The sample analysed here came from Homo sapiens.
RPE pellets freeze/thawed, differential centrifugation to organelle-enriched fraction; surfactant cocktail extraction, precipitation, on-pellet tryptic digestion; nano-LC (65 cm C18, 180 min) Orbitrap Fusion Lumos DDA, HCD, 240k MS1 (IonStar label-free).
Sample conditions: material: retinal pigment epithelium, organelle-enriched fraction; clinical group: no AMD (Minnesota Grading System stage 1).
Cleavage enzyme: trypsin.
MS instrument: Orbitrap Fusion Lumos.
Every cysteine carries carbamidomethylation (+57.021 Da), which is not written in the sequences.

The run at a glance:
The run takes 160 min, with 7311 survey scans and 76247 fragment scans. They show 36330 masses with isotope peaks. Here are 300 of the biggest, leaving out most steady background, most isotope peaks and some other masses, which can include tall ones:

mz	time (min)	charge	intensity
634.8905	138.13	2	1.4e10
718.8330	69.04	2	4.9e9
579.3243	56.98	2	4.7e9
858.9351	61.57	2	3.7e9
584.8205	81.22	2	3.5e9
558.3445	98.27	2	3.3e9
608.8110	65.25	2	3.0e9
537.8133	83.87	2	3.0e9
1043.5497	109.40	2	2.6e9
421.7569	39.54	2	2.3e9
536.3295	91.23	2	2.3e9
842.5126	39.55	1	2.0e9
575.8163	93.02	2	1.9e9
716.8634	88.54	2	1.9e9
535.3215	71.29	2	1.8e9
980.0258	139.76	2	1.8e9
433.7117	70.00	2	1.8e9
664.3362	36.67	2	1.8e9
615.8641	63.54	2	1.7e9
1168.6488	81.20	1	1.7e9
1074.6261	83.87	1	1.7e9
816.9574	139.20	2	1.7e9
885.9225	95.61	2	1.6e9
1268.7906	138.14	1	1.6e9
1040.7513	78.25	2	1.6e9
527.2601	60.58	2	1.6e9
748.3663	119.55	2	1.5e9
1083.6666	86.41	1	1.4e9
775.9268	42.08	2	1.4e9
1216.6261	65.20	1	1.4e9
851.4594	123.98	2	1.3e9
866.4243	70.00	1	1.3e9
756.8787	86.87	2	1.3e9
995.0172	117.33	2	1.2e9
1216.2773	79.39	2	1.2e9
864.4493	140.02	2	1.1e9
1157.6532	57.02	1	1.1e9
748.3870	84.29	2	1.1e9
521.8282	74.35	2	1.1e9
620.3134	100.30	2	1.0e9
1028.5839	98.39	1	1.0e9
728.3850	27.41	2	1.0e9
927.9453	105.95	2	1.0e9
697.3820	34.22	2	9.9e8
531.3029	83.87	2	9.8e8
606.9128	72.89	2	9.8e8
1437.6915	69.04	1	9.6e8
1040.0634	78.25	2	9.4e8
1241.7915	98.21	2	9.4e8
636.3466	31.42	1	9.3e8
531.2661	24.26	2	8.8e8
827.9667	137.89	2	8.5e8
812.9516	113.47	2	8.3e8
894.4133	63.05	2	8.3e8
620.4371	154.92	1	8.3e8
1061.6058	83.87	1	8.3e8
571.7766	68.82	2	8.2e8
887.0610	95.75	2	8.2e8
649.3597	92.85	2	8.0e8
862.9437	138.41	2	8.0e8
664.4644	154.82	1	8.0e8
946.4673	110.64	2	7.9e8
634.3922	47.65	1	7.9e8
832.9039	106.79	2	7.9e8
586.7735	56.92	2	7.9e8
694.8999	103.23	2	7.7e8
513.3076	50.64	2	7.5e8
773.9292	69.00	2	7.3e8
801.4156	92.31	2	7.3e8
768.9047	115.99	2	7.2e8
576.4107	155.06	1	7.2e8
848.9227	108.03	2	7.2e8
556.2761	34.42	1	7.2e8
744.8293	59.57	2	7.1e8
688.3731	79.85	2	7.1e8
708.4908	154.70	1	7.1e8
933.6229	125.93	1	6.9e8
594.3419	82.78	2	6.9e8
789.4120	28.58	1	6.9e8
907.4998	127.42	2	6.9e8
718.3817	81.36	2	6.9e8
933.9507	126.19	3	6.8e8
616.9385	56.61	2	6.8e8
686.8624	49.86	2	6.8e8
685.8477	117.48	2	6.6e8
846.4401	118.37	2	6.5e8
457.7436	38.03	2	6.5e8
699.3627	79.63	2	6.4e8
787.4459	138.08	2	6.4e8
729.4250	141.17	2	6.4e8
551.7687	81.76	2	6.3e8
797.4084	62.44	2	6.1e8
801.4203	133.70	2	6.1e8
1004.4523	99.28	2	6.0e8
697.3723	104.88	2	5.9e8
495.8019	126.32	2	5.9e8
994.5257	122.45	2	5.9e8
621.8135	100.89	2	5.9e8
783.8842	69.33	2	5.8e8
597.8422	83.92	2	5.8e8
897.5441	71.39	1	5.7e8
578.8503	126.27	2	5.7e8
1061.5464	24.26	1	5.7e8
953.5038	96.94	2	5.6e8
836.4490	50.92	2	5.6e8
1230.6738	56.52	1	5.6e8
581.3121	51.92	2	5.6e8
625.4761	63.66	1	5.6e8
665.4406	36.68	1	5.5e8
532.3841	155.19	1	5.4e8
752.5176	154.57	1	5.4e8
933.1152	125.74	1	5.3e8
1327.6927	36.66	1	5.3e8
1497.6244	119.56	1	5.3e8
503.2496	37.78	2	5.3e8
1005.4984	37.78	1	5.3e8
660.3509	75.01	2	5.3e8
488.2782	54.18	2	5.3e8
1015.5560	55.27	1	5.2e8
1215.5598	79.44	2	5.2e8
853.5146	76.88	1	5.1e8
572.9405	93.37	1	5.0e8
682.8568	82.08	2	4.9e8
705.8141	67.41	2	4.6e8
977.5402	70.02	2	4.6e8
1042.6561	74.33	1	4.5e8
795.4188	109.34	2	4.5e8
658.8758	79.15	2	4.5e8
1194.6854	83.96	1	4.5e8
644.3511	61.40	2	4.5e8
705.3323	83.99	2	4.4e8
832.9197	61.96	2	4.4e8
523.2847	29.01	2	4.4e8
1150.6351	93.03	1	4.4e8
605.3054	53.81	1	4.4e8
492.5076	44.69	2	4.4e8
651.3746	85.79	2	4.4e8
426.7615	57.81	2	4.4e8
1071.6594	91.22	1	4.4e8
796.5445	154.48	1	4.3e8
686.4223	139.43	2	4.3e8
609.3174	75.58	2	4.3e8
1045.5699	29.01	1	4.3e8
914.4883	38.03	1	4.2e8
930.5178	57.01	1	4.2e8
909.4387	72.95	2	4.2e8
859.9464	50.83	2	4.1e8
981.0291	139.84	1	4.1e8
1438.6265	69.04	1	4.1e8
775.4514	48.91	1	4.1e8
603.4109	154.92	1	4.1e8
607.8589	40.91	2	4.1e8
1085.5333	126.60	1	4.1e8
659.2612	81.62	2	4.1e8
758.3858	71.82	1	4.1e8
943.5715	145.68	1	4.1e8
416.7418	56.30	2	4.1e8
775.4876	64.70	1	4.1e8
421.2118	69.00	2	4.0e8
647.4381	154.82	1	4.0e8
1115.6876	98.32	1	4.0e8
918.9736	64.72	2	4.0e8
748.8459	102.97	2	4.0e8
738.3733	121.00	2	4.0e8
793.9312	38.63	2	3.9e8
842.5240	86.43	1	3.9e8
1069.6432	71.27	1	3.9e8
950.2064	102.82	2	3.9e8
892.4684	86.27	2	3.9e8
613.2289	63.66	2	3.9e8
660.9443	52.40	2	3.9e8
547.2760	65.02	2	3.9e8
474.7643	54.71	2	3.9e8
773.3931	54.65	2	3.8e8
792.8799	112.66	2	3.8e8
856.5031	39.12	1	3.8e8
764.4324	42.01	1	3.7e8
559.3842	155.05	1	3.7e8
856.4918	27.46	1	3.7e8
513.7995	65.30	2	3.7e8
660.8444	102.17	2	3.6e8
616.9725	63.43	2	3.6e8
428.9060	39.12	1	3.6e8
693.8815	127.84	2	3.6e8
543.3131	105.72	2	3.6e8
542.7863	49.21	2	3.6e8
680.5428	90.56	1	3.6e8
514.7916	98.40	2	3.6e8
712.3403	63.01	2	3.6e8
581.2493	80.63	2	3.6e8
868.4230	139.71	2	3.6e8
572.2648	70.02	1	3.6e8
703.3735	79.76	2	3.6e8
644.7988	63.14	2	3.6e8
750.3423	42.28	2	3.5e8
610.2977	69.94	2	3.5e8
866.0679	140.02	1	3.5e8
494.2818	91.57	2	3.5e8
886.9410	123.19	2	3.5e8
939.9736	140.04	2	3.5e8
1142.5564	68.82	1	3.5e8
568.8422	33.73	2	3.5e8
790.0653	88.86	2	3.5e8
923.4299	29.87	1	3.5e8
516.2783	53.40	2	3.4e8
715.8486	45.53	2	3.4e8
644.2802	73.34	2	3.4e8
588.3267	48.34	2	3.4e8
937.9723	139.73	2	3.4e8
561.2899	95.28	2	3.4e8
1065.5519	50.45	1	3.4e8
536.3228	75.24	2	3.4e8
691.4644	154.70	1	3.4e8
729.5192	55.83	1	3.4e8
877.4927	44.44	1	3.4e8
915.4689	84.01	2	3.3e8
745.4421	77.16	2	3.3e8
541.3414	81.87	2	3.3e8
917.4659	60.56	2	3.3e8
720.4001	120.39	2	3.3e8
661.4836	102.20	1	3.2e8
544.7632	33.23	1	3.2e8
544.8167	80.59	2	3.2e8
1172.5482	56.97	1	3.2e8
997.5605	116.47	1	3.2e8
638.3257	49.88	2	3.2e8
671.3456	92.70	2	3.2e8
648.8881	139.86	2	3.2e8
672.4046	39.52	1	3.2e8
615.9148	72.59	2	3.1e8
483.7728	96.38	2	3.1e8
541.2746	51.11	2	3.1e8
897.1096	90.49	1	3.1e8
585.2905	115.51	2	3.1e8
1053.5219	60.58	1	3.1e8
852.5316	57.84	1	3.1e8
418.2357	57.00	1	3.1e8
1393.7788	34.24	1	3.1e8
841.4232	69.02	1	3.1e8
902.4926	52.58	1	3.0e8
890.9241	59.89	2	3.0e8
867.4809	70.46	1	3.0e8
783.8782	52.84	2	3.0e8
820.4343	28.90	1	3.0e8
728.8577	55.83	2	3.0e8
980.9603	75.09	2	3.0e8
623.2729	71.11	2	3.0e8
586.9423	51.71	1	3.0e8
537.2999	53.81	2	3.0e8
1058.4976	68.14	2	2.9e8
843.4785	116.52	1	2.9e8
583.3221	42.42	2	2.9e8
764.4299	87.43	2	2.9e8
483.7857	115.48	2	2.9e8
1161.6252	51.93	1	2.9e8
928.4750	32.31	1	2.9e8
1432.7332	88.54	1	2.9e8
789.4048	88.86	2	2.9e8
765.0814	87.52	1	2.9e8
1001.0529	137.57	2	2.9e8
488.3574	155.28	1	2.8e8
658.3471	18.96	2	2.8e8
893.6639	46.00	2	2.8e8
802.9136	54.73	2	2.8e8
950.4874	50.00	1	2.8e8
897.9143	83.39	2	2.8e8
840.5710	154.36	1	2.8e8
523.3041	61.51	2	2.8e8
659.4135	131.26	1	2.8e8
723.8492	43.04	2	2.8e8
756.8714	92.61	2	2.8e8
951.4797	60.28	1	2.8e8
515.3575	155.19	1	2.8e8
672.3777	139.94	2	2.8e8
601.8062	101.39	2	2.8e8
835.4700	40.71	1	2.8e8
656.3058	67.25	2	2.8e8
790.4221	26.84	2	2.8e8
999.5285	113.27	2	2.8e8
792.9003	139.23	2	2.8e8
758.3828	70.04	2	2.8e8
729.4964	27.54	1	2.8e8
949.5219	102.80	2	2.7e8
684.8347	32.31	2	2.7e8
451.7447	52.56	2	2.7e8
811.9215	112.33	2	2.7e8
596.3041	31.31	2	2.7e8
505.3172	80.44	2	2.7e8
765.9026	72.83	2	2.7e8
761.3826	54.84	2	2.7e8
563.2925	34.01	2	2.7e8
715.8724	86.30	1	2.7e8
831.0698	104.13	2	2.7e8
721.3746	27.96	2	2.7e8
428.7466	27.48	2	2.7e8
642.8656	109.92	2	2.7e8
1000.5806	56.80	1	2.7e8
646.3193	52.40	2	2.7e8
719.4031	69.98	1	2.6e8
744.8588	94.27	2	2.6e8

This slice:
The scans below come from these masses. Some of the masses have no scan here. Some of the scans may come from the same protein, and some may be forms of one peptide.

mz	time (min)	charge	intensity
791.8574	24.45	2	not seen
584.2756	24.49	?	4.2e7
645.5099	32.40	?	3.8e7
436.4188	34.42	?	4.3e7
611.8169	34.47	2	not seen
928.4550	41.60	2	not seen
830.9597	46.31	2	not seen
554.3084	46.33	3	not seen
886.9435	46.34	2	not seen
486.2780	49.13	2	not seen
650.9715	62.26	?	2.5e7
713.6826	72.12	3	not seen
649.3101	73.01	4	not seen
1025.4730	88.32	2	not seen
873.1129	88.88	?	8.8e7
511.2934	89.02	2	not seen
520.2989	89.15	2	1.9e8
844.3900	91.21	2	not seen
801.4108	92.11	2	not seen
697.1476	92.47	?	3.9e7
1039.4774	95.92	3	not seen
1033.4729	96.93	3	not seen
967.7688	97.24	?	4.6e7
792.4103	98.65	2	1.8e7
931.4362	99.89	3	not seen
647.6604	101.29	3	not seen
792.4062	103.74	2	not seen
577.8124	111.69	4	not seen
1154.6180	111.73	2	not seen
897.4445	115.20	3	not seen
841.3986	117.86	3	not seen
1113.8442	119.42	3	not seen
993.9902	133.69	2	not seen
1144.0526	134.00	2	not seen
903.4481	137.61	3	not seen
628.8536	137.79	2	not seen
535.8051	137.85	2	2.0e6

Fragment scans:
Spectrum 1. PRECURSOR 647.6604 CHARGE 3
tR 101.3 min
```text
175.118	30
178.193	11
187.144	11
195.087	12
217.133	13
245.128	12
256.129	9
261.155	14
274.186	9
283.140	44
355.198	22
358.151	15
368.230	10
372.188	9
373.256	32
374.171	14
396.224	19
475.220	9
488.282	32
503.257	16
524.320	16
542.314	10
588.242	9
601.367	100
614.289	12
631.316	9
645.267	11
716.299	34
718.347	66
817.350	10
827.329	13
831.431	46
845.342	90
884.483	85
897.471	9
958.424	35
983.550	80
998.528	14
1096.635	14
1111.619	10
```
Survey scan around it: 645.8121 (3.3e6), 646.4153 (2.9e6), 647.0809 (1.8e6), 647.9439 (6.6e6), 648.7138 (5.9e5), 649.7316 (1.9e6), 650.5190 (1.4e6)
Fragment ions:
y1: 175.118
b2: 195.087
y2: 274.186
b3: 358.151
y3: 373.256
y4: 488.282
b5: 588.242
y5: 601.367
b6: 645.267
b7: 716.299
b14-H2O^2+: 718.347
a8: 817.350
b8-H2O: 827.329
b8: 845.342
y8: 884.483
b9: 958.424
y9: 983.550
y10: 1096.635
Call: GHYTEGAELVD(-h2o)SVLDVVR, 70%; alternatively GHYTEGAELVDS(-h2o)VLDVVR, 20%
The doubt is over which residue is modified.

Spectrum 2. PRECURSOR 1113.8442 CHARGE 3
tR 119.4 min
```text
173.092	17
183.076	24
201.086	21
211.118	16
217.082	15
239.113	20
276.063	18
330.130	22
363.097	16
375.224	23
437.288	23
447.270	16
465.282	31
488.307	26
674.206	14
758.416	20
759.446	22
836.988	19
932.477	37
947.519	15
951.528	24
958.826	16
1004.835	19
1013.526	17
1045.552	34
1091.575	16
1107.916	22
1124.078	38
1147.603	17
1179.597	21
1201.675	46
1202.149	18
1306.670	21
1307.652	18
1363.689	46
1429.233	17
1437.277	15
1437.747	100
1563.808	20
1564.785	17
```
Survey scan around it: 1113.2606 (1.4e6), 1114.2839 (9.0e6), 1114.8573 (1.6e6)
Fragment ions:
a2: 173.092
b2-H2O: 183.076
b2: 201.086
b3: 330.130
internal SCD: 363.097
y3: 375.224
y4: 488.307
b6-H2O: 674.206
y9: 947.519
y21-NH3^2+: 1013.526
y11: 1091.575
y23^2+: 1124.078
y24-NH3^2+: 1179.597
y14: 1306.670
y15: 1363.689
y17: 1563.808
Call: EAESCDCLQGFQLTHSLGGGTGSGMGTLLIS(fo)K, 20%; alternatively EAESCDCLQGFQLTHSLGGGTGSGMGTLLLS(fo)K, 20%
The I/L forms fit the peaks equally well.

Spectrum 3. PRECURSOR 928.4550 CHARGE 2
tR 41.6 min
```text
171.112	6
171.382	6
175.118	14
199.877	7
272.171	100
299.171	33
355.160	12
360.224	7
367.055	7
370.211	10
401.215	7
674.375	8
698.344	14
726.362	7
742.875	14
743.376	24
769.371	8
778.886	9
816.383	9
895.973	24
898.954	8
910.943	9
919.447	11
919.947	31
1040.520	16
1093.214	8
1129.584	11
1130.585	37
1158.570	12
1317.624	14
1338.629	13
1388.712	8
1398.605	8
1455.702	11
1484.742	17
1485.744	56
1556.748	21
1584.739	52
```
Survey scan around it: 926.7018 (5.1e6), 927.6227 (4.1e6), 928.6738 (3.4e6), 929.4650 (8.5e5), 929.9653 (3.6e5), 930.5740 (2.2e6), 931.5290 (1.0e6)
Fragment ions:
y1: 175.118
y2: 272.171
y3: 401.215
y6: 698.344
b7: 816.383
precursor-H2O^2+: 919.447
precursor-NH3^2+: 919.947
y8: 1040.520
b9: 1158.570
y11-NH3: 1338.629
b12: 1455.702
a13: 1556.748
b13: 1584.739
Call: SLYHSVEWRPAEEPR, 90%

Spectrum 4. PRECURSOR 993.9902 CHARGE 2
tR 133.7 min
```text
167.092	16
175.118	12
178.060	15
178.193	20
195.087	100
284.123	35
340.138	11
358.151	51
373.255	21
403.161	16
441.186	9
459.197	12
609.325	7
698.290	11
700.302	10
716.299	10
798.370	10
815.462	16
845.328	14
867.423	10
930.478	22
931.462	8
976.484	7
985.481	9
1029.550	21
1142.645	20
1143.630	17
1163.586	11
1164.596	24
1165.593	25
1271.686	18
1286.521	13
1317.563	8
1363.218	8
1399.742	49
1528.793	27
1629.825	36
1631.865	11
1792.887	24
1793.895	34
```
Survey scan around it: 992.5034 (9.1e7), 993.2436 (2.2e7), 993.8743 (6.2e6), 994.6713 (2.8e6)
Fragment ions:
a2: 167.092
y1: 175.118
b2: 195.087
b3-H2O: 340.138
b3: 358.151
y3: 373.255
b4-H2O: 441.186
b4: 459.197
b7-H2O: 698.290
b7: 716.299
y7: 815.462
b8: 845.328
y8: 930.478
precursor-NH3^2+: 985.481
y9: 1029.550
y10: 1142.645
y11: 1271.686
y13: 1399.742
y14: 1528.793
y15: 1629.825
y16: 1792.887
y16 iso1: 1793.895
Call: GHYTEGAELVDS(fo)VLDVVR, 85%

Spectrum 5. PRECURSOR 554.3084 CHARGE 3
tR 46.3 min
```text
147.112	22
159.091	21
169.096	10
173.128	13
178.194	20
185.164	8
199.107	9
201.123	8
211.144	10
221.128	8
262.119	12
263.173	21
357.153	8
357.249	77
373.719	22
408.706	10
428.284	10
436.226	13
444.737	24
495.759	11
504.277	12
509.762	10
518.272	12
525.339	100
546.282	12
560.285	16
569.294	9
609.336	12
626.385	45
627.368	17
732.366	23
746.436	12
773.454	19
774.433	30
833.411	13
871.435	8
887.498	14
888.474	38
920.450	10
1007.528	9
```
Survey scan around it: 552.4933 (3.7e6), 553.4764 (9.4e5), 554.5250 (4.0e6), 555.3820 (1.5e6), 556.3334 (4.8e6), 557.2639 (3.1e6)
Fragment ions:
y1: 147.112
internal PA: 169.096
internal PT: 199.107
internal PL: 211.144
internal FN: 262.119
y5^2+: 263.173
y3: 357.249
y4: 428.284
b8-NH3^2+: 436.226
b8^2+: 444.737
b9-NH3^2+: 509.762
b9^2+: 518.272
y5: 525.339
b10-NH3^2+: 560.285
y6: 626.385
y7: 773.454
b8-NH3: 871.435
y8: 887.498
b8: 888.474
Call: KRPTGSFNFTPAPLK, 99%

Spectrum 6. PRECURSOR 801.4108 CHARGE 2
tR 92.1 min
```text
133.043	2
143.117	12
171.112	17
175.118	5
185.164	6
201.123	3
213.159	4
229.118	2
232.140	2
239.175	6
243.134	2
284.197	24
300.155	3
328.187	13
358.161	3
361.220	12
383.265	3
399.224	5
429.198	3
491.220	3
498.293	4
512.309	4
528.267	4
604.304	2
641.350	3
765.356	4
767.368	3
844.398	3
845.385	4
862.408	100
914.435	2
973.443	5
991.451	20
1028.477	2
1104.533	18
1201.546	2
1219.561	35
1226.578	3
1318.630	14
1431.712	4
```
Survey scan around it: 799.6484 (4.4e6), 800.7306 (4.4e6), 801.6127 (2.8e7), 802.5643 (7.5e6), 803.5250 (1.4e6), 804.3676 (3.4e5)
Fragment ions:
a2: 143.117
b2: 171.112
y1: 175.118
internal VL-CO: 185.164
internal DL-CO: 201.123
internal VL: 213.159
internal DL: 229.118
internal LE: 243.134
b3: 284.197
internal LVD: 328.187
internal DLE: 358.161
y3: 361.220
b4: 383.265
b5: 498.293
y7: 765.356
y8-H2O: 844.398
y8-NH3: 845.385
y8: 862.408
y9-H2O: 973.443
y9: 991.451
y10: 1104.533
y11-H2O: 1201.546
y11: 1219.561
y12: 1318.630
y13: 1431.712
Call: AVLVDLEPGTMDSVR, 99%

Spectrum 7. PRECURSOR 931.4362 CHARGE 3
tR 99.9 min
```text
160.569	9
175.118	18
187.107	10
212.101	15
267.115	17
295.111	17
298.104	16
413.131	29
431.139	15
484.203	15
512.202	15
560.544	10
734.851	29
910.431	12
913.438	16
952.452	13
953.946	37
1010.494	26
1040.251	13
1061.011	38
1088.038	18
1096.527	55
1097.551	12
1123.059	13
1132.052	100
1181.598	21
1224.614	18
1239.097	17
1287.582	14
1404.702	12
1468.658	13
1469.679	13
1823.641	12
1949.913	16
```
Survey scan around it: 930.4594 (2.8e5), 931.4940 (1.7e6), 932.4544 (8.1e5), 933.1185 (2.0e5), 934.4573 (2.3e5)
Fragment ions:
y1: 175.118
b3-H2O: 298.104
b4-H2O: 413.131
b4: 431.139
b5-H2O: 512.202
y15^2+: 910.431
y16^2+: 953.946
y17^2+: 1010.494
y18^2+: 1061.011
y19^2+: 1096.527
y20-H2O^2+: 1123.059
y20^2+: 1132.052
y21^2+: 1181.598
y22^2+: 1239.097
y10-NH3: 1287.582
Call: EGEDVAATISATETLSEEEQEELRR, 90%

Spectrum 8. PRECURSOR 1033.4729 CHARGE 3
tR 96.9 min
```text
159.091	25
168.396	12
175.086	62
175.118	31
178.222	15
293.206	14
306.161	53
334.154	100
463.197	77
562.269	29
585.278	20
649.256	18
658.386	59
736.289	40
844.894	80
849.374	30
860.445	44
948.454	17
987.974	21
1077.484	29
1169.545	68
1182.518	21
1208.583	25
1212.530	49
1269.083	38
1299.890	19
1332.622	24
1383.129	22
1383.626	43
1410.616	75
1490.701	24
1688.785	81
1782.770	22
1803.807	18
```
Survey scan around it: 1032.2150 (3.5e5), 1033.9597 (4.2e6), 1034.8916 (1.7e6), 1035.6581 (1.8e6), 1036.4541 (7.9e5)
Fragment ions:
imm. W: 159.091
y1: 175.118
a2: 306.161
b2: 334.154
b3: 463.197
b4: 562.269
y10^2+: 585.278
y5: 658.386
y15^2+: 844.894
y7: 860.445
y10: 1169.545
b10: 1182.518
y22^2+: 1212.530
y23^2+: 1269.083
y11: 1332.622
y25^2+: 1383.129
y25^2+ iso1: 1383.626
b12: 1410.616
y15: 1688.785
y16: 1803.807
Call: FWEVISD(-h2o)EHGIDPTGTYHGDSDLQLER, 65%; alternatively FWEVIS(-h2o)DEHGIDPTGTYHGDSDLQLER, 15%; alternatively FWEVISDE(-h2o)HGIDPTGTYHGDSDLQLER, 5%
The doubt is over which residue is modified.

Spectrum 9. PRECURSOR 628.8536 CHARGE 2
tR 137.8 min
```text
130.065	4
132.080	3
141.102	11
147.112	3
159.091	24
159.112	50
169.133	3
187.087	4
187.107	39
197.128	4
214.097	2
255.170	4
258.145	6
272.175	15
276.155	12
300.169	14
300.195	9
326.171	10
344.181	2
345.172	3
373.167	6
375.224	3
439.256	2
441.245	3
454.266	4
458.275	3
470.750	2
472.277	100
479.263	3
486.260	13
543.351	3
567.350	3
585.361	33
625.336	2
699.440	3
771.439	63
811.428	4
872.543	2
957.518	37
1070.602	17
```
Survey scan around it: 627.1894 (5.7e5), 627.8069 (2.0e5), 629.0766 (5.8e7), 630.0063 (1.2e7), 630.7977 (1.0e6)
Fragment ions:
y1: 147.112
imm. W: 159.091
a2: 159.112
internal PV-CO: 169.133
b2: 187.107
internal PV: 197.128
y2-H2O: 258.145
internal LW-CO: 272.175
y2: 276.155
internal LW: 300.169
b3: 300.195
internal PVE: 326.171
internal WW-CO: 345.172
internal WW: 373.167
y3: 375.224
internal LPVE: 439.256
y4-H2O: 454.266
y7-NH3^2+: 470.750
y4: 472.277
y7^2+: 479.263
y5-H2O: 567.350
y5: 585.361
y6: 771.439
y7: 957.518
y8: 1070.602
Call: SVLWWLPVEK, 99%

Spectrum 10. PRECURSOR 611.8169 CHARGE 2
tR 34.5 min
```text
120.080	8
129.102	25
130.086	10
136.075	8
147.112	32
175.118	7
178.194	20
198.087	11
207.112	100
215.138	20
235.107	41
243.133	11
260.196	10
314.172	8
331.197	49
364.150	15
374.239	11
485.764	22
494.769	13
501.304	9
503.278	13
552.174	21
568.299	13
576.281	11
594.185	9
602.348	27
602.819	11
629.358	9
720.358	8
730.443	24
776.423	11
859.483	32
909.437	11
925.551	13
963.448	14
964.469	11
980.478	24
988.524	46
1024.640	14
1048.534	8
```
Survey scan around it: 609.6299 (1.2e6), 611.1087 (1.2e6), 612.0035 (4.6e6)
Fragment ions:
imm. F: 120.080
y1-H2O: 129.102
y1-NH3: 130.086
y1: 147.112
a2: 207.112
b2: 235.107
y2: 260.196
b3: 364.150
y3: 374.239
y8-H2O^2+: 485.764
y8^2+: 494.769
y4: 503.278
y9^2+: 568.299
y5: 602.348
precursor-H2O^2+: 602.819
b6: 720.358
y6: 730.443
y7: 859.483
b8: 963.448
y8: 988.524
Call: SFEEKVENLK, 99%

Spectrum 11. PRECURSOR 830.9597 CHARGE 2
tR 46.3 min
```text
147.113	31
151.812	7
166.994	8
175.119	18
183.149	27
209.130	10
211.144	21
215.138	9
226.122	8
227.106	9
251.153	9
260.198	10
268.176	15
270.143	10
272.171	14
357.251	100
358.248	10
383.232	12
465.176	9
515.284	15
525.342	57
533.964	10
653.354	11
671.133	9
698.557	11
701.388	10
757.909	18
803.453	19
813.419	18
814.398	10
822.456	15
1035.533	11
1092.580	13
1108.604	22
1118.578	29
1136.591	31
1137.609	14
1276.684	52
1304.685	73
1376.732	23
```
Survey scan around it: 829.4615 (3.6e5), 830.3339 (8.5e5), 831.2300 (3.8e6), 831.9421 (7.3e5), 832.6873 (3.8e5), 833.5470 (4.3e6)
Same neutral mass as scan 5, in a different charge state and at about the same time. The peaks in common include that scan's y1, y3 and y5.
Fragment ions:
y1: 147.113
internal PL-CO: 183.149
internal PL: 211.144
y2: 260.198
b2-NH3: 268.176
y3: 357.251
y5: 525.342
b14^2+: 757.909
precursor-NH3^2+: 822.456
b9: 1035.533
b10-H2O: 1118.578
b10: 1136.591
a12: 1276.684
b12: 1304.685
y13: 1376.732
Call: KRPTGSFNFTPAPLK, 90%

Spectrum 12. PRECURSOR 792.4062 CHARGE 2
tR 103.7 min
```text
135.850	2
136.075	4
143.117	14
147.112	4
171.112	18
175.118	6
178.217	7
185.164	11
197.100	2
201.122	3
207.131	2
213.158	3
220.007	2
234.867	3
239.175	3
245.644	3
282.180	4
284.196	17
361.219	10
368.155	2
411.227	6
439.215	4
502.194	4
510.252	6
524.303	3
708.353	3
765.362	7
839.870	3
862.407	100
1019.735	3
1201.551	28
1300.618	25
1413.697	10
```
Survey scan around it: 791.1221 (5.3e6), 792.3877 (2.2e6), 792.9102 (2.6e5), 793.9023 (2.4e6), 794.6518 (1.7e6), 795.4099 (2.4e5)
Compared with scan 6, the neutral mass is about 18.01 Da lighter. Shared peaks include that scan's b2, b3, y1, y3, y7 and y8. Moved by the same mass: scan 6's y11 to 1201.551, y12 to 1300.618, y13 to 1413.697.
Fragment ions:
a2: 143.117
b2: 171.112
y1: 175.118
internal VL-CO: 185.164
internal VL: 213.158
b3: 284.196
y3: 361.219
internal VD(-h2o)LE: 439.215
internal PGTMD: 502.194
y7: 765.362
y8: 862.407
y11: 1201.551
y12: 1300.618
y13: 1413.697
Call: AVLVD(-h2o)LEPGTMDSVR, 75%; alternatively AVLVDLE(-h2o)PGTMDSVR, 10%
The doubt is over which residue is modified.

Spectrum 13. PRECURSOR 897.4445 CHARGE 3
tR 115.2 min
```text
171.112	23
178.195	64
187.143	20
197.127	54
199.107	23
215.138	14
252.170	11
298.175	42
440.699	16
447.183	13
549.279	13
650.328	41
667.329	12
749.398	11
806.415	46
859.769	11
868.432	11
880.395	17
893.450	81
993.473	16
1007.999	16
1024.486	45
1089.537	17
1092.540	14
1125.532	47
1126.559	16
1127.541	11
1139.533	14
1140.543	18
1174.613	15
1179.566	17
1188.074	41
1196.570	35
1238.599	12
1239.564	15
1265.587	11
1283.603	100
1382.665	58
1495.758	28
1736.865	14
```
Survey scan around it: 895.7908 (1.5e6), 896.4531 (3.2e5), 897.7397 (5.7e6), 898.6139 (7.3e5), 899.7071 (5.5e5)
Fragment ions:
internal TP-CO: 171.112
a2: 187.143
b2-H2O: 197.127
internal TP: 199.107
b2: 215.138
b3-H2O: 298.175
y4: 549.279
y5: 650.328
y6: 749.398
y7: 806.415
y8: 893.450
y9: 1024.486
y10: 1125.532
y22^2+: 1188.074
y11: 1196.570
y23^2+: 1238.599
y12-H2O: 1265.587
y12: 1283.603
y13: 1382.665
y14: 1495.758
Call: LTTPTYGD(-h2o)LNHLVSATMSGVTTCLR, 60%; alternatively LTTPT(-h2o)YGDLNHLVSATMSGVTTCLR, 25%
The doubt is over which residue is modified.

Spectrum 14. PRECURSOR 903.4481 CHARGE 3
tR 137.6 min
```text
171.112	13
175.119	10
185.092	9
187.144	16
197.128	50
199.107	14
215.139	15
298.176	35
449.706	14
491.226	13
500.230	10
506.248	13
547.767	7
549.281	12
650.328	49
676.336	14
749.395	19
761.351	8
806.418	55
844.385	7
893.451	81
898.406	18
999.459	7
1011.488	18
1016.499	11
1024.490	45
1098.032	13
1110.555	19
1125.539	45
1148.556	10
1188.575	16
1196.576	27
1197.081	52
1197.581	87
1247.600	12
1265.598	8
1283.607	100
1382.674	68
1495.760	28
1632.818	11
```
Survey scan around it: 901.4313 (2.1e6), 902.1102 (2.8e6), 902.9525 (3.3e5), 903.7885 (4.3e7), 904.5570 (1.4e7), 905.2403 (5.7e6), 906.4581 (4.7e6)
Fragment ions:
internal TP-CO: 171.112
y1: 175.119
a2: 187.144
b2-H2O: 197.128
internal TP: 199.107
b2: 215.139
b3-H2O: 298.176
y4: 549.281
y5: 650.328
y6: 749.395
y7: 806.418
y8: 893.451
y19^2+: 1016.499
y9: 1024.490
y20^2+: 1098.032
y10: 1125.539
y21^2+: 1148.556
y22-NH3^2+: 1188.575
y11: 1196.576
y22^2+: 1197.081
y22^2+ iso1: 1197.581
y23^2+: 1247.600
y12-H2O: 1265.598
y12: 1283.607
y13: 1382.674
y14: 1495.760
y15: 1632.818
Call: LTTPTYGDLNHLVSATMSGVTTCLR, 99%

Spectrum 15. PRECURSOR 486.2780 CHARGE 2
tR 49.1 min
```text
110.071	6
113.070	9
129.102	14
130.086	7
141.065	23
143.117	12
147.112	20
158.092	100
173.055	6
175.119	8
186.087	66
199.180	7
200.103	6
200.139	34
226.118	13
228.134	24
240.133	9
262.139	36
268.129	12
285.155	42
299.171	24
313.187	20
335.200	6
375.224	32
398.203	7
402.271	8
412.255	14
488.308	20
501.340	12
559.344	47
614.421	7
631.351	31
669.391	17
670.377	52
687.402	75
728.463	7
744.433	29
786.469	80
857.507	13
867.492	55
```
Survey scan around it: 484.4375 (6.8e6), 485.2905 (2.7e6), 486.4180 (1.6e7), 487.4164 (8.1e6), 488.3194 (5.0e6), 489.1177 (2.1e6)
Fragment ions:
y1-H2O: 129.102
y1-NH3: 130.086
y1: 147.112
a2: 158.092
b2: 186.087
internal QA: 200.103
internal VQ-CO: 200.139
internal VQ: 228.134
y2: 262.139
b3-NH3: 268.129
b3: 285.155
internal AVQ: 299.171
internal QAL: 313.187
y6-H2O^2+: 335.200
y3: 375.224
internal VQAL: 412.255
y4: 488.308
y5: 559.344
y6-H2O: 669.391
y6-NH3: 670.377
y6: 687.402
y7: 786.469
y8: 857.507
Call: NAVQALIDK, 99%

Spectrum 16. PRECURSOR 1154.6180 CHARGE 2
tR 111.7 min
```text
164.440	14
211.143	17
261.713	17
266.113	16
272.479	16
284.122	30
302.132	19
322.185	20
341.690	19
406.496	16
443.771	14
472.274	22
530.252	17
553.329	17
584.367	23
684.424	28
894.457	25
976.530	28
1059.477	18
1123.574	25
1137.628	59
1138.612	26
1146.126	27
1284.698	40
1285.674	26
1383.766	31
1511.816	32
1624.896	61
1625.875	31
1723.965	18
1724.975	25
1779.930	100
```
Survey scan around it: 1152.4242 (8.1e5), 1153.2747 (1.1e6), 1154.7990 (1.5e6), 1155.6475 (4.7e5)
Fragment ions:
b3-H2O: 284.122
b3: 302.132
y2: 322.185
y9: 1123.574
b14-NH3: 1511.816
y15: 1779.930
Call: EATVKPFAIDIFPVTNKDFR, 90%
Apparently also in the isolation window: LLTSGIVIQVFPLHDSEALKK [z=2] - b5 472.274, b7 684.424, y14 1624.896, y15 1723.965

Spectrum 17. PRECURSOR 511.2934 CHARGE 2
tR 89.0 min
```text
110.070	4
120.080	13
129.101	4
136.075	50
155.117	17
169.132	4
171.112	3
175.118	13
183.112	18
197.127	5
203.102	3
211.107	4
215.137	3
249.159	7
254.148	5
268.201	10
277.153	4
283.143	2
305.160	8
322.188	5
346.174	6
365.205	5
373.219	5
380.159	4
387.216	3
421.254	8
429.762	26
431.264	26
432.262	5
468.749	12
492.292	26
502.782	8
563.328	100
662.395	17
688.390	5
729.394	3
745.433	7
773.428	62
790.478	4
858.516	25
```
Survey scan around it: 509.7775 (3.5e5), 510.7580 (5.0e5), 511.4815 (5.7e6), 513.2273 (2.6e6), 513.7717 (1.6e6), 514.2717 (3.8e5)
Fragment ions:
imm. F: 120.080
imm. Y: 136.075
internal T(-h2o)V-CO: 155.117
internal LT(-h2o)-CO: 169.132
internal VA: 171.112
y1: 175.118
internal T(-h2o)V: 183.112
internal LT(-h2o): 197.127
a2: 249.159
internal T(-h2o)VA: 254.148
b2: 277.153
y2-NH3: 305.160
y2: 322.188
y7^2+: 373.219
y3: 421.254
y8^2+: 429.762
y4: 492.292
precursor-NH3^2+: 502.782
y5: 563.328
y6: 662.395
y7: 745.433
y8: 858.516
Call: YLT(-h2o)VAAVFR, 90%

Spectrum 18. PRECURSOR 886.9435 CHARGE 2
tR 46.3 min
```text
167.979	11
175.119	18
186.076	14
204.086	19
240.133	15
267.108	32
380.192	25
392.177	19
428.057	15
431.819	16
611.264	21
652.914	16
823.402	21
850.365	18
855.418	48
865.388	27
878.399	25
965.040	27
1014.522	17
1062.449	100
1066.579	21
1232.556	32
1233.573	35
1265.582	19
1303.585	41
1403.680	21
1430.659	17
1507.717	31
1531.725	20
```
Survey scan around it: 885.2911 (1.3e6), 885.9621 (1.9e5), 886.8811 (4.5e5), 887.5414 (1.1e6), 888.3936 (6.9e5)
Fragment ions:
y1: 175.119
y7: 850.365
y9: 1062.449
y11: 1232.556
y12: 1303.585
y14: 1531.725
Call: LKEVAGLPDDCAVTER, 90%

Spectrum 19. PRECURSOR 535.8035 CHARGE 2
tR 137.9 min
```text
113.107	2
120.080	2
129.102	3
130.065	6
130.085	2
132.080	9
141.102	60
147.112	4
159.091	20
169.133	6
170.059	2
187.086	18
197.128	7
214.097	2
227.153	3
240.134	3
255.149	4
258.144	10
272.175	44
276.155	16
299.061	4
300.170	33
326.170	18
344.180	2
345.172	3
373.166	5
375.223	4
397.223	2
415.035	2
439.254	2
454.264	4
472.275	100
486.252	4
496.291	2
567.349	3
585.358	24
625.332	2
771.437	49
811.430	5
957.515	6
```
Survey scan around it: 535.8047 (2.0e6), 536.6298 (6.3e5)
Relative to scan 9, the neutral mass is about 186.10 Da lighter. Shared peaks include scan 9's y1, y2, y3, y4, y5, y6 and y7.
Fragment ions:
y1-H2O: 129.102
y1-NH3: 130.085
y1: 147.112
imm. W: 159.091
internal PV-CO: 169.133
internal PV: 197.128
y2-H2O: 258.144
a2: 272.175
y2: 276.155
b2: 300.170
internal PVE: 326.170
internal WW-CO: 345.172
internal WW: 373.166
y3: 375.223
internal WLP: 397.223
internal LPVE: 439.254
y4-H2O: 454.264
y4: 472.275
b3: 486.252
internal WLPV: 496.291
y5-H2O: 567.349
y5: 585.358
y6: 771.437
y7: 957.515
Call: LWWLPVEK, 99%

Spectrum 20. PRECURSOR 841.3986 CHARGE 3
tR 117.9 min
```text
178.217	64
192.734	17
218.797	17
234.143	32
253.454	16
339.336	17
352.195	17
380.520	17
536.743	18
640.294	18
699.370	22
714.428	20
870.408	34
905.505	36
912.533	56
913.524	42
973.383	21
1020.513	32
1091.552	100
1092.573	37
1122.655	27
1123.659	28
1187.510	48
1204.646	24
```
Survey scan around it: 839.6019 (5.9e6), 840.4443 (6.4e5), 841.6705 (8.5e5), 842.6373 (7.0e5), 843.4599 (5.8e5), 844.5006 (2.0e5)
Fragment ions:
y2: 234.143
b3: 352.195
b9^2+: 536.743
b7: 870.408
y9: 1020.513
y10: 1091.552
b10: 1187.510
y11: 1204.646
Call: ITHFNQEMADMIADSLKDDLSK, 90%

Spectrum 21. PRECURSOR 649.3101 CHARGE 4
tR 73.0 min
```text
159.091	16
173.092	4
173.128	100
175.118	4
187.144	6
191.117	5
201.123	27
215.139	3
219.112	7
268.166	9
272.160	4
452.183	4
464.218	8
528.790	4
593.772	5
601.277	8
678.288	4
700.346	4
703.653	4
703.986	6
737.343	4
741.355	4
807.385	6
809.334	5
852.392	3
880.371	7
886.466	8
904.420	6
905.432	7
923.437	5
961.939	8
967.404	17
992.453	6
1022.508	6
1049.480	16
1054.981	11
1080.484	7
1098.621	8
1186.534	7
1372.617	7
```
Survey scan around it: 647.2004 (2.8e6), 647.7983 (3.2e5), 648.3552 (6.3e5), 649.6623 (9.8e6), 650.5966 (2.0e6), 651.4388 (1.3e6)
Fragment ions:
imm. W: 159.091
internal AT: 173.092
a2: 173.128
internal TL-CO: 187.144
b2: 201.123
internal TL: 215.139
b3: 272.160
y4: 464.218
y10^2+: 593.772
y5: 601.277
y11-NH3^2+: 678.288
y6: 700.346
y18^3+: 703.653
y18^3+ iso1: 703.986
y19^3+: 741.355
y14^2+: 807.385
y16^2+: 904.420
y17^2+: 961.939
y8: 992.453
y9: 1049.480
y18^2+: 1054.981
y10: 1186.534
y11: 1372.617
Call: TVATLWDGHAAVWHGYEVHGMEK, 99%
Apparently also in the isolation window: FALSAMDMEQR [z=2] - y1 175.118, b2 219.112, y6 809.334, y7 880.371, y8 967.404, y9 1080.484

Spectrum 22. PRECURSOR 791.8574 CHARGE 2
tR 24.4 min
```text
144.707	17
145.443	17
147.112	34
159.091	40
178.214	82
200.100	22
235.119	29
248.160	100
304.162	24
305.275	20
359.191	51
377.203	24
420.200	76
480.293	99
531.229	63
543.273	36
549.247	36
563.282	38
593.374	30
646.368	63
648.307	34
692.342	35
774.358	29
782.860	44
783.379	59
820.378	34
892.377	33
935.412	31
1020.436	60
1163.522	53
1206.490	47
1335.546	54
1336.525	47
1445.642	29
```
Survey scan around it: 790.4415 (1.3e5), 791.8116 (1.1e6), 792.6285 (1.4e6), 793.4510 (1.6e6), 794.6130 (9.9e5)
Fragment ions:
y1: 147.112
imm. W: 159.091
y2: 248.160
y3-H2O: 359.191
y3: 377.203
b4: 420.200
b5-H2O: 531.229
b5: 549.247
y4: 563.282
b6: 648.307
precursor-H2O^2+: 782.860
y7: 820.378
b8: 892.377
y8: 935.412
b10: 1020.436
y10: 1163.522
b12: 1335.546
y13: 1445.642
Call: HD(-h2o)GKEVDEGAWETK, 75%

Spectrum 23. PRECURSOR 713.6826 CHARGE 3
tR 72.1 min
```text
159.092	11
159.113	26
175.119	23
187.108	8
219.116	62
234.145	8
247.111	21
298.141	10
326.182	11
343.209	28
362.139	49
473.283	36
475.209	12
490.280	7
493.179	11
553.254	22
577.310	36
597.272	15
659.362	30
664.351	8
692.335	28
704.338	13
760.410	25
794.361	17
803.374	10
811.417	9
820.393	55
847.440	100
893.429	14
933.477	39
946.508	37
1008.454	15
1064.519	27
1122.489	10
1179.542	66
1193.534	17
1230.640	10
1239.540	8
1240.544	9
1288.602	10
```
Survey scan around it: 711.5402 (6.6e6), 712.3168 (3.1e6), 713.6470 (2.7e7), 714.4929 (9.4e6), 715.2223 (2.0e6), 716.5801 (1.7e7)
Fragment ions:
imm. W: 159.092
y1: 175.119
y5: 473.283
b5: 553.254
b12^2+: 597.272
y6: 659.362
y7: 760.410
b8: 794.361
y8: 847.440
b9: 893.429
y9: 946.508
b10: 1008.454
b11: 1122.489
b12: 1193.534
Call: MIHGNPSGVDNAVSTWGGALR, 99%
Apparently also in the isolation window: M(ox)VDMLQDSFPAR [z=2] - b2 247.111, y3 343.209, b3 362.139, y4 490.280, b4 493.179, y5 577.310, y6 692.335, y7 820.393, y8 933.477, y9 1064.519, y10 1179.542

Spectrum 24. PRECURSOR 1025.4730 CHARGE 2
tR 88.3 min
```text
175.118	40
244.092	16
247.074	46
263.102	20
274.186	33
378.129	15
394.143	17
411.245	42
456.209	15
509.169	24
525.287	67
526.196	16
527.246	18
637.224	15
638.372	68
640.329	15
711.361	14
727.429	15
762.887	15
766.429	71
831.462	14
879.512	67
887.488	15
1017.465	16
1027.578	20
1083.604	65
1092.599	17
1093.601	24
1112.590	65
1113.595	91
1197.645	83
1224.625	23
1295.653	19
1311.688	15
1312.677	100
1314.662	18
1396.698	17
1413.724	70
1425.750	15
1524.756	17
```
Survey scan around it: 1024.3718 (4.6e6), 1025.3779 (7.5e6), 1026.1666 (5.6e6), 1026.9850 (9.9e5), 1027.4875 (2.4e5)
Fragment ions:
y1: 175.118
internal DQ: 244.092
b2: 247.074
internal DF: 263.102
y2: 274.186
internal DFD: 378.129
b3: 394.143
y3: 411.245
b4: 509.169
y4: 525.287
b5: 637.224
y5: 638.372
y6: 766.429
y7: 879.512
y9: 1083.604
y10: 1197.645
y11-NH3: 1295.653
y11: 1312.677
y12-NH3: 1396.698
y12: 1413.724
y13-NH3: 1524.756
Call: MDFDQTDNGFLQLNHVR, 99%

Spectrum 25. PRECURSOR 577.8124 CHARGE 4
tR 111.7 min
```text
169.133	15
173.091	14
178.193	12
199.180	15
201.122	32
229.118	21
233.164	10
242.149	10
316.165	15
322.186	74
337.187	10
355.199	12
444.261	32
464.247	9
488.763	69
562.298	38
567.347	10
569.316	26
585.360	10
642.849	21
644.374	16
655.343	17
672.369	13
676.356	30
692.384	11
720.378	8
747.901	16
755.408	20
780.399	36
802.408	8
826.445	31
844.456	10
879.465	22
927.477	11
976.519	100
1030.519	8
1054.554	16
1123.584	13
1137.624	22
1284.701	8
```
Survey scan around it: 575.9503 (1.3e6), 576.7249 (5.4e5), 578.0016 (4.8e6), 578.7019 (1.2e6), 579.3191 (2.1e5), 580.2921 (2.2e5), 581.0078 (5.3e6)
Fragment ions:
a2: 173.091
internal TV: 201.122
internal ID: 229.118
internal PFA: 316.165
y2: 322.186
internal KPFA: 444.261
y8^2+: 488.763
y9^2+: 562.298
internal PVTNKD: 655.343
y11^2+: 676.356
b7-H2O: 755.408
y6: 780.399
b8-H2O: 826.445
b8: 844.456
y7: 879.465
y8: 976.519
b10-H2O: 1054.554
y9: 1123.584
Call: EATVKPFAIDIFPVTNKDFR, 90%

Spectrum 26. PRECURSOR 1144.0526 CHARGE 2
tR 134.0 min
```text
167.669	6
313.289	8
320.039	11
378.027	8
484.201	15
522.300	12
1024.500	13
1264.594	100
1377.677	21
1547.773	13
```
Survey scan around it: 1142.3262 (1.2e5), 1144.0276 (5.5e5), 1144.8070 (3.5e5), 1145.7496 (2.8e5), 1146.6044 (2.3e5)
Fragment ions:
b4: 484.201
y4: 522.300
y10: 1264.594
y11: 1377.677
y13: 1547.773
Call: (pyro)-QEKDQQGIIPQLCEDLFSR, 90%

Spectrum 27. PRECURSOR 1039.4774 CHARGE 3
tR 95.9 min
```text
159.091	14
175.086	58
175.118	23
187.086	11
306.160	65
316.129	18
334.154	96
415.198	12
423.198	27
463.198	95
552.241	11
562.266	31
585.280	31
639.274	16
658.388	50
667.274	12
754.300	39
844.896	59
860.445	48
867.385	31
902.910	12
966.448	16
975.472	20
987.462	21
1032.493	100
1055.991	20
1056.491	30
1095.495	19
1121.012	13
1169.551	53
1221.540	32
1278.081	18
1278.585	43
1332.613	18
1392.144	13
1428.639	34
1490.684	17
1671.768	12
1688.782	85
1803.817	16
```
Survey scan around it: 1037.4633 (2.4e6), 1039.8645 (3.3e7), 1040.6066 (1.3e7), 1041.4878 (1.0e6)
Fragment ions:
imm. W: 159.091
y1: 175.118
a2: 306.160
internal WE: 316.129
b2: 334.154
internal WEV: 415.198
internal HGID: 423.198
b3: 463.198
b4: 562.266
y10^2+: 585.280
y5: 658.388
y15^2+: 844.896
y7: 860.445
y8: 975.472
y18^2+: 987.462
y9: 1032.493
y19^2+: 1055.991
y19^2+ iso1: 1056.491
y10: 1169.551
y22^2+: 1221.540
y23^2+: 1278.081
y23^2+ iso1: 1278.585
y11: 1332.613
y25^2+: 1392.144
b12: 1428.639
y13: 1490.684
y15-NH3: 1671.768
y15: 1688.782
y16: 1803.817
Call: FWEVISDEHGIDPTGTYHGDSDLQLER, 99%

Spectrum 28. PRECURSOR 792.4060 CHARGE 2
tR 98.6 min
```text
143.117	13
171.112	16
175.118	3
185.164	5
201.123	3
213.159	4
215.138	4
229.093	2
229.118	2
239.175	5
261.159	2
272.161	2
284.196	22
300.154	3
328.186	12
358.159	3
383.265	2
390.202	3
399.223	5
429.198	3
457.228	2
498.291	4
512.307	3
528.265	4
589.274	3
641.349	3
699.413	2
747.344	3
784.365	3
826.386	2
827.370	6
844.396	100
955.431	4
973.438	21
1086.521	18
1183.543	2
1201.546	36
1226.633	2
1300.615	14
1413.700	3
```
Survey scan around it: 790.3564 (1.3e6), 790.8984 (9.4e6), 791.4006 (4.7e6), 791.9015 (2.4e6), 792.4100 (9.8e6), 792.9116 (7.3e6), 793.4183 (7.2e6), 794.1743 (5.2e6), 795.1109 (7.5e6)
Compared with scan 6, the neutral mass is about 18.01 Da lighter. The peaks in common include that scan's b2, b3, b4, b5 and y1. Moved by the same mass: scan 6's y7 to 747.344, y8 to 844.396, y9 to 973.438, y10 to 1086.521, y11 to 1201.546.
Fragment ions:
a2: 143.117
b2: 171.112
y1: 175.118
internal VL-CO: 185.164
internal DL-CO: 201.123
internal VL: 213.159
internal DL: 229.118
b3: 284.196
internal LVD: 328.186
internal DLE: 358.159
b4: 383.265
internal VDLE: 457.228
b5: 498.291
y5: 589.274
y7: 747.344
y8-H2O: 826.386
y8-NH3: 827.370
y8: 844.396
y9-H2O: 955.431
y9: 973.438
y10: 1086.521
y11-H2O: 1183.543
y11: 1201.546
y12: 1300.615
y13: 1413.700
Call: AVLVDLEPGTMD(-h2o)SVR, 65%; alternatively AVLVDLEPGTMDS(-h2o)VR, 15%
The doubt is over which residue is modified.

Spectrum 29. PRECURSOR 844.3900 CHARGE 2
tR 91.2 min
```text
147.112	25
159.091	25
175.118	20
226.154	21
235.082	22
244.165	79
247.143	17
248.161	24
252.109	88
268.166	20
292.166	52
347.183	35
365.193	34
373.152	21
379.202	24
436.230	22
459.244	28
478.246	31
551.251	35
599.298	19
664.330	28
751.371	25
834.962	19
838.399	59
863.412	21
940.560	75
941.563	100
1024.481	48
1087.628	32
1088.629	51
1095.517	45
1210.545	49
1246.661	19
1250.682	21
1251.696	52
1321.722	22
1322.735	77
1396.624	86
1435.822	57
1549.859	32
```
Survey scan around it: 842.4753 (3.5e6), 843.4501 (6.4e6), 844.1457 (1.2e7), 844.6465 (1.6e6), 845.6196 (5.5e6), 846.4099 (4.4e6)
Fragment ions:
y1: 147.112
imm. W: 159.091
y2: 248.161
b2: 292.166
internal WDA: 373.152
y3: 379.202
b3: 478.246
y5: 551.251
y6: 664.330
y7: 751.371
y8: 838.399
y9: 1024.481
y10: 1095.517
y11: 1210.545
y12: 1396.624
Call: YKWDAWSSLGDMTK, 99%
Apparently also in the isolation window: HNIAYFPQIVSVAAR [z=2] - y1 175.118, b2 252.109, b3 365.193, b4 436.230, b5 599.298, y9 940.560, y10 1087.628, y12 1321.722

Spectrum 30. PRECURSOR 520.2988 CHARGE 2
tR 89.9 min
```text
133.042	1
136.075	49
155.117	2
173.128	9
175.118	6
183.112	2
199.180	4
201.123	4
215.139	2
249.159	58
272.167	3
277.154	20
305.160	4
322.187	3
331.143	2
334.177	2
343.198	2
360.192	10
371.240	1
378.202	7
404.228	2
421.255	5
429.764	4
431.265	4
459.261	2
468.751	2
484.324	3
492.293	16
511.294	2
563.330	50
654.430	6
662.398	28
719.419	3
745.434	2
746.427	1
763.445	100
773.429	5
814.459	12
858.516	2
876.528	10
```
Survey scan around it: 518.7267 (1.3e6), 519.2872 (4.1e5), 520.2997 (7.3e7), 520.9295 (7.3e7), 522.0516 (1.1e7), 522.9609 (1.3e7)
Relative to scan 17, the neutral mass is about 18.01 Da heavier. Shared peaks include that scan's b2, y1, y2, y3, y4, y5 and y6. Shifted by that mass: scan 17's y7 to 763.445, y8 to 876.528.
Fragment ions:
imm. Y: 136.075
internal TV-CO: 173.128
y1: 175.118
internal TV-H2O: 183.112
internal TV: 201.123
internal LT: 215.139
a2: 249.159
b2: 277.154
y2-NH3: 305.160
y2: 322.187
internal TVAA: 343.198
b3-H2O: 360.192
b3: 378.202
y3-NH3: 404.228
y3: 421.255
y8-H2O^2+: 429.764
b4-H2O: 459.261
y4: 492.293
precursor-H2O^2+: 511.294
y5: 563.330
y6: 662.398
y7-H2O: 745.434
y7: 763.445
y8-H2O: 858.516
y8: 876.528
Call: YLTVAAVFR, 99%
Apparently also in the isolation window: LLCGLLVPR [z=2] - y3 371.240, y4 484.324, y6 654.430, y7 814.459

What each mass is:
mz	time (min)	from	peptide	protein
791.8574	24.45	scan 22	HD(-h2o)GKEVDEGAWETK (uncertain)	MTDH, if the peptide is right
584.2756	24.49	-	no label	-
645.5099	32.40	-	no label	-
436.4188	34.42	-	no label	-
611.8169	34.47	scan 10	SFEEKVENLK	TPD52
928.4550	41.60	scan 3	SLYHSVEWRPAEEPR	COLGALT1
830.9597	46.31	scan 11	KRPTGSFNFTPAPLK	CNKSR3 (or a close relative)
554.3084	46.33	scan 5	KRPTGSFNFTPAPLK	CNKSR3 (or a close relative)
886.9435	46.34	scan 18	LKEVAGLPDDCAVTER	MVK
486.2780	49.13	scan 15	NAVQALIDK	TMEM68
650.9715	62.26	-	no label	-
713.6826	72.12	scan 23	MIHGNPSGVDNAVSTWGGALR	MVK
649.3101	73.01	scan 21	TVATLWDGHAAVWHGYEVHGMEK	TMEM68
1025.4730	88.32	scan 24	MDFDQTDNGFLQLNHVR	ACOX2
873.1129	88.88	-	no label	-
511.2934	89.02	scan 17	YLT(-h2o)VAAVFR	TUBB4B (or a close relative)
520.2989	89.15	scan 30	YLTVAAVFR	TUBB4B (or a close relative)
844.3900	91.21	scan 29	YKWDAWSSLGDMTK	ACBD5
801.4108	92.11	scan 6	AVLVDLEPGTMDSVR	TUBB4B (or a close relative)
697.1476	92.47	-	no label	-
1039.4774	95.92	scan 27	FWEVISDEHGIDPTGTYHGDSDLQLER	TUBB4B (or a close relative)
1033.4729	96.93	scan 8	FWEVISD(-h2o)EHGIDPTGTYHGDSDLQLER (site uncertain)	TUBB4B (or a close relative)
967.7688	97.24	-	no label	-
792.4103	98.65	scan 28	AVLVDLEPGTMD(-h2o)SVR (site uncertain)	TUBB4B (or a close relative)
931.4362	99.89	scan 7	EGEDVAATISATETLSEEEQEELRR	TPD52
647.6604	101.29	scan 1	GHYTEGAELVD(-h2o)SVLDVVR (site uncertain)	TUBB4B (or a close relative)
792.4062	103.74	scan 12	AVLVD(-h2o)LEPGTMDSVR (site uncertain)	TUBB4B (or a close relative)
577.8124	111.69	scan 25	EATVKPFAIDIFPVTNKDFR	SUMF2
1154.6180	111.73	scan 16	EATVKPFAIDIFPVTNKDFR	SUMF2
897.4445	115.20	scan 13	LTTPTYGD(-h2o)LNHLVSATMSGVTTCLR (site uncertain)	TUBB4B (or a close relative)
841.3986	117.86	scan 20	ITHFNQEMADMIADSLKDDLSK	LDAH
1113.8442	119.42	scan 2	EAESCDCLQGFQLTHSLGGGTGSGMGTLLIS(fo)K (only a guess)	TUBB4B (or a close relative), if the peptide is right
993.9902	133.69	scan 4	GHYTEGAELVDS(fo)VLDVVR	TUBB4B (or a close relative)
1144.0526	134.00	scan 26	(pyro)-QEKDQQGIIPQLCEDLFSR	KIF1A
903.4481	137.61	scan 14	LTTPTYGDLNHLVSATMSGVTTCLR	TUBB4B (or a close relative)
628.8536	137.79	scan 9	SVLWWLPVEK	SUMF2
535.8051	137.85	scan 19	LWWLPVEK	SUMF2

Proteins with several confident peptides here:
- Scans 1, 4, 6, 8, 12, 13, 14, 17, 27, 28 and 30: 5 peptides of Tubulin beta-4B chain (TUBB4B, P68371). These scans cover residues 20-46, 63-77, 104-121, 217-241 and 310-318 of its 445 residues. Each could also come from a close relative. Scan 2 may belong here too.
- Scans 7 and 10: 2 peptides of Tumor protein D52 (TPD52, P55327). These scans cover residues 57-81 and 176-185 of its 224 residues.
- Scans 9, 16, 19 and 25: 3 peptides of Inactive C-alpha-formylglycine-generating enzyme 2 (SUMF2, Q8NBJ7). These scans cover residues 56-75 and 114-123 of its 301 residues.
- Scans 15 and 21: 2 peptides of DGAT1/2-independent enzyme synthesizing storage lipids (TMEM68, Q96MH6). These scans cover residues 95-117 and 299-307 of its 324 residues.
- Scans 18 and 23: 2 peptides of Mevalonate kinase (MVK, Q03426). These scans cover residues 91-106 and 195-215 of its 396 residues.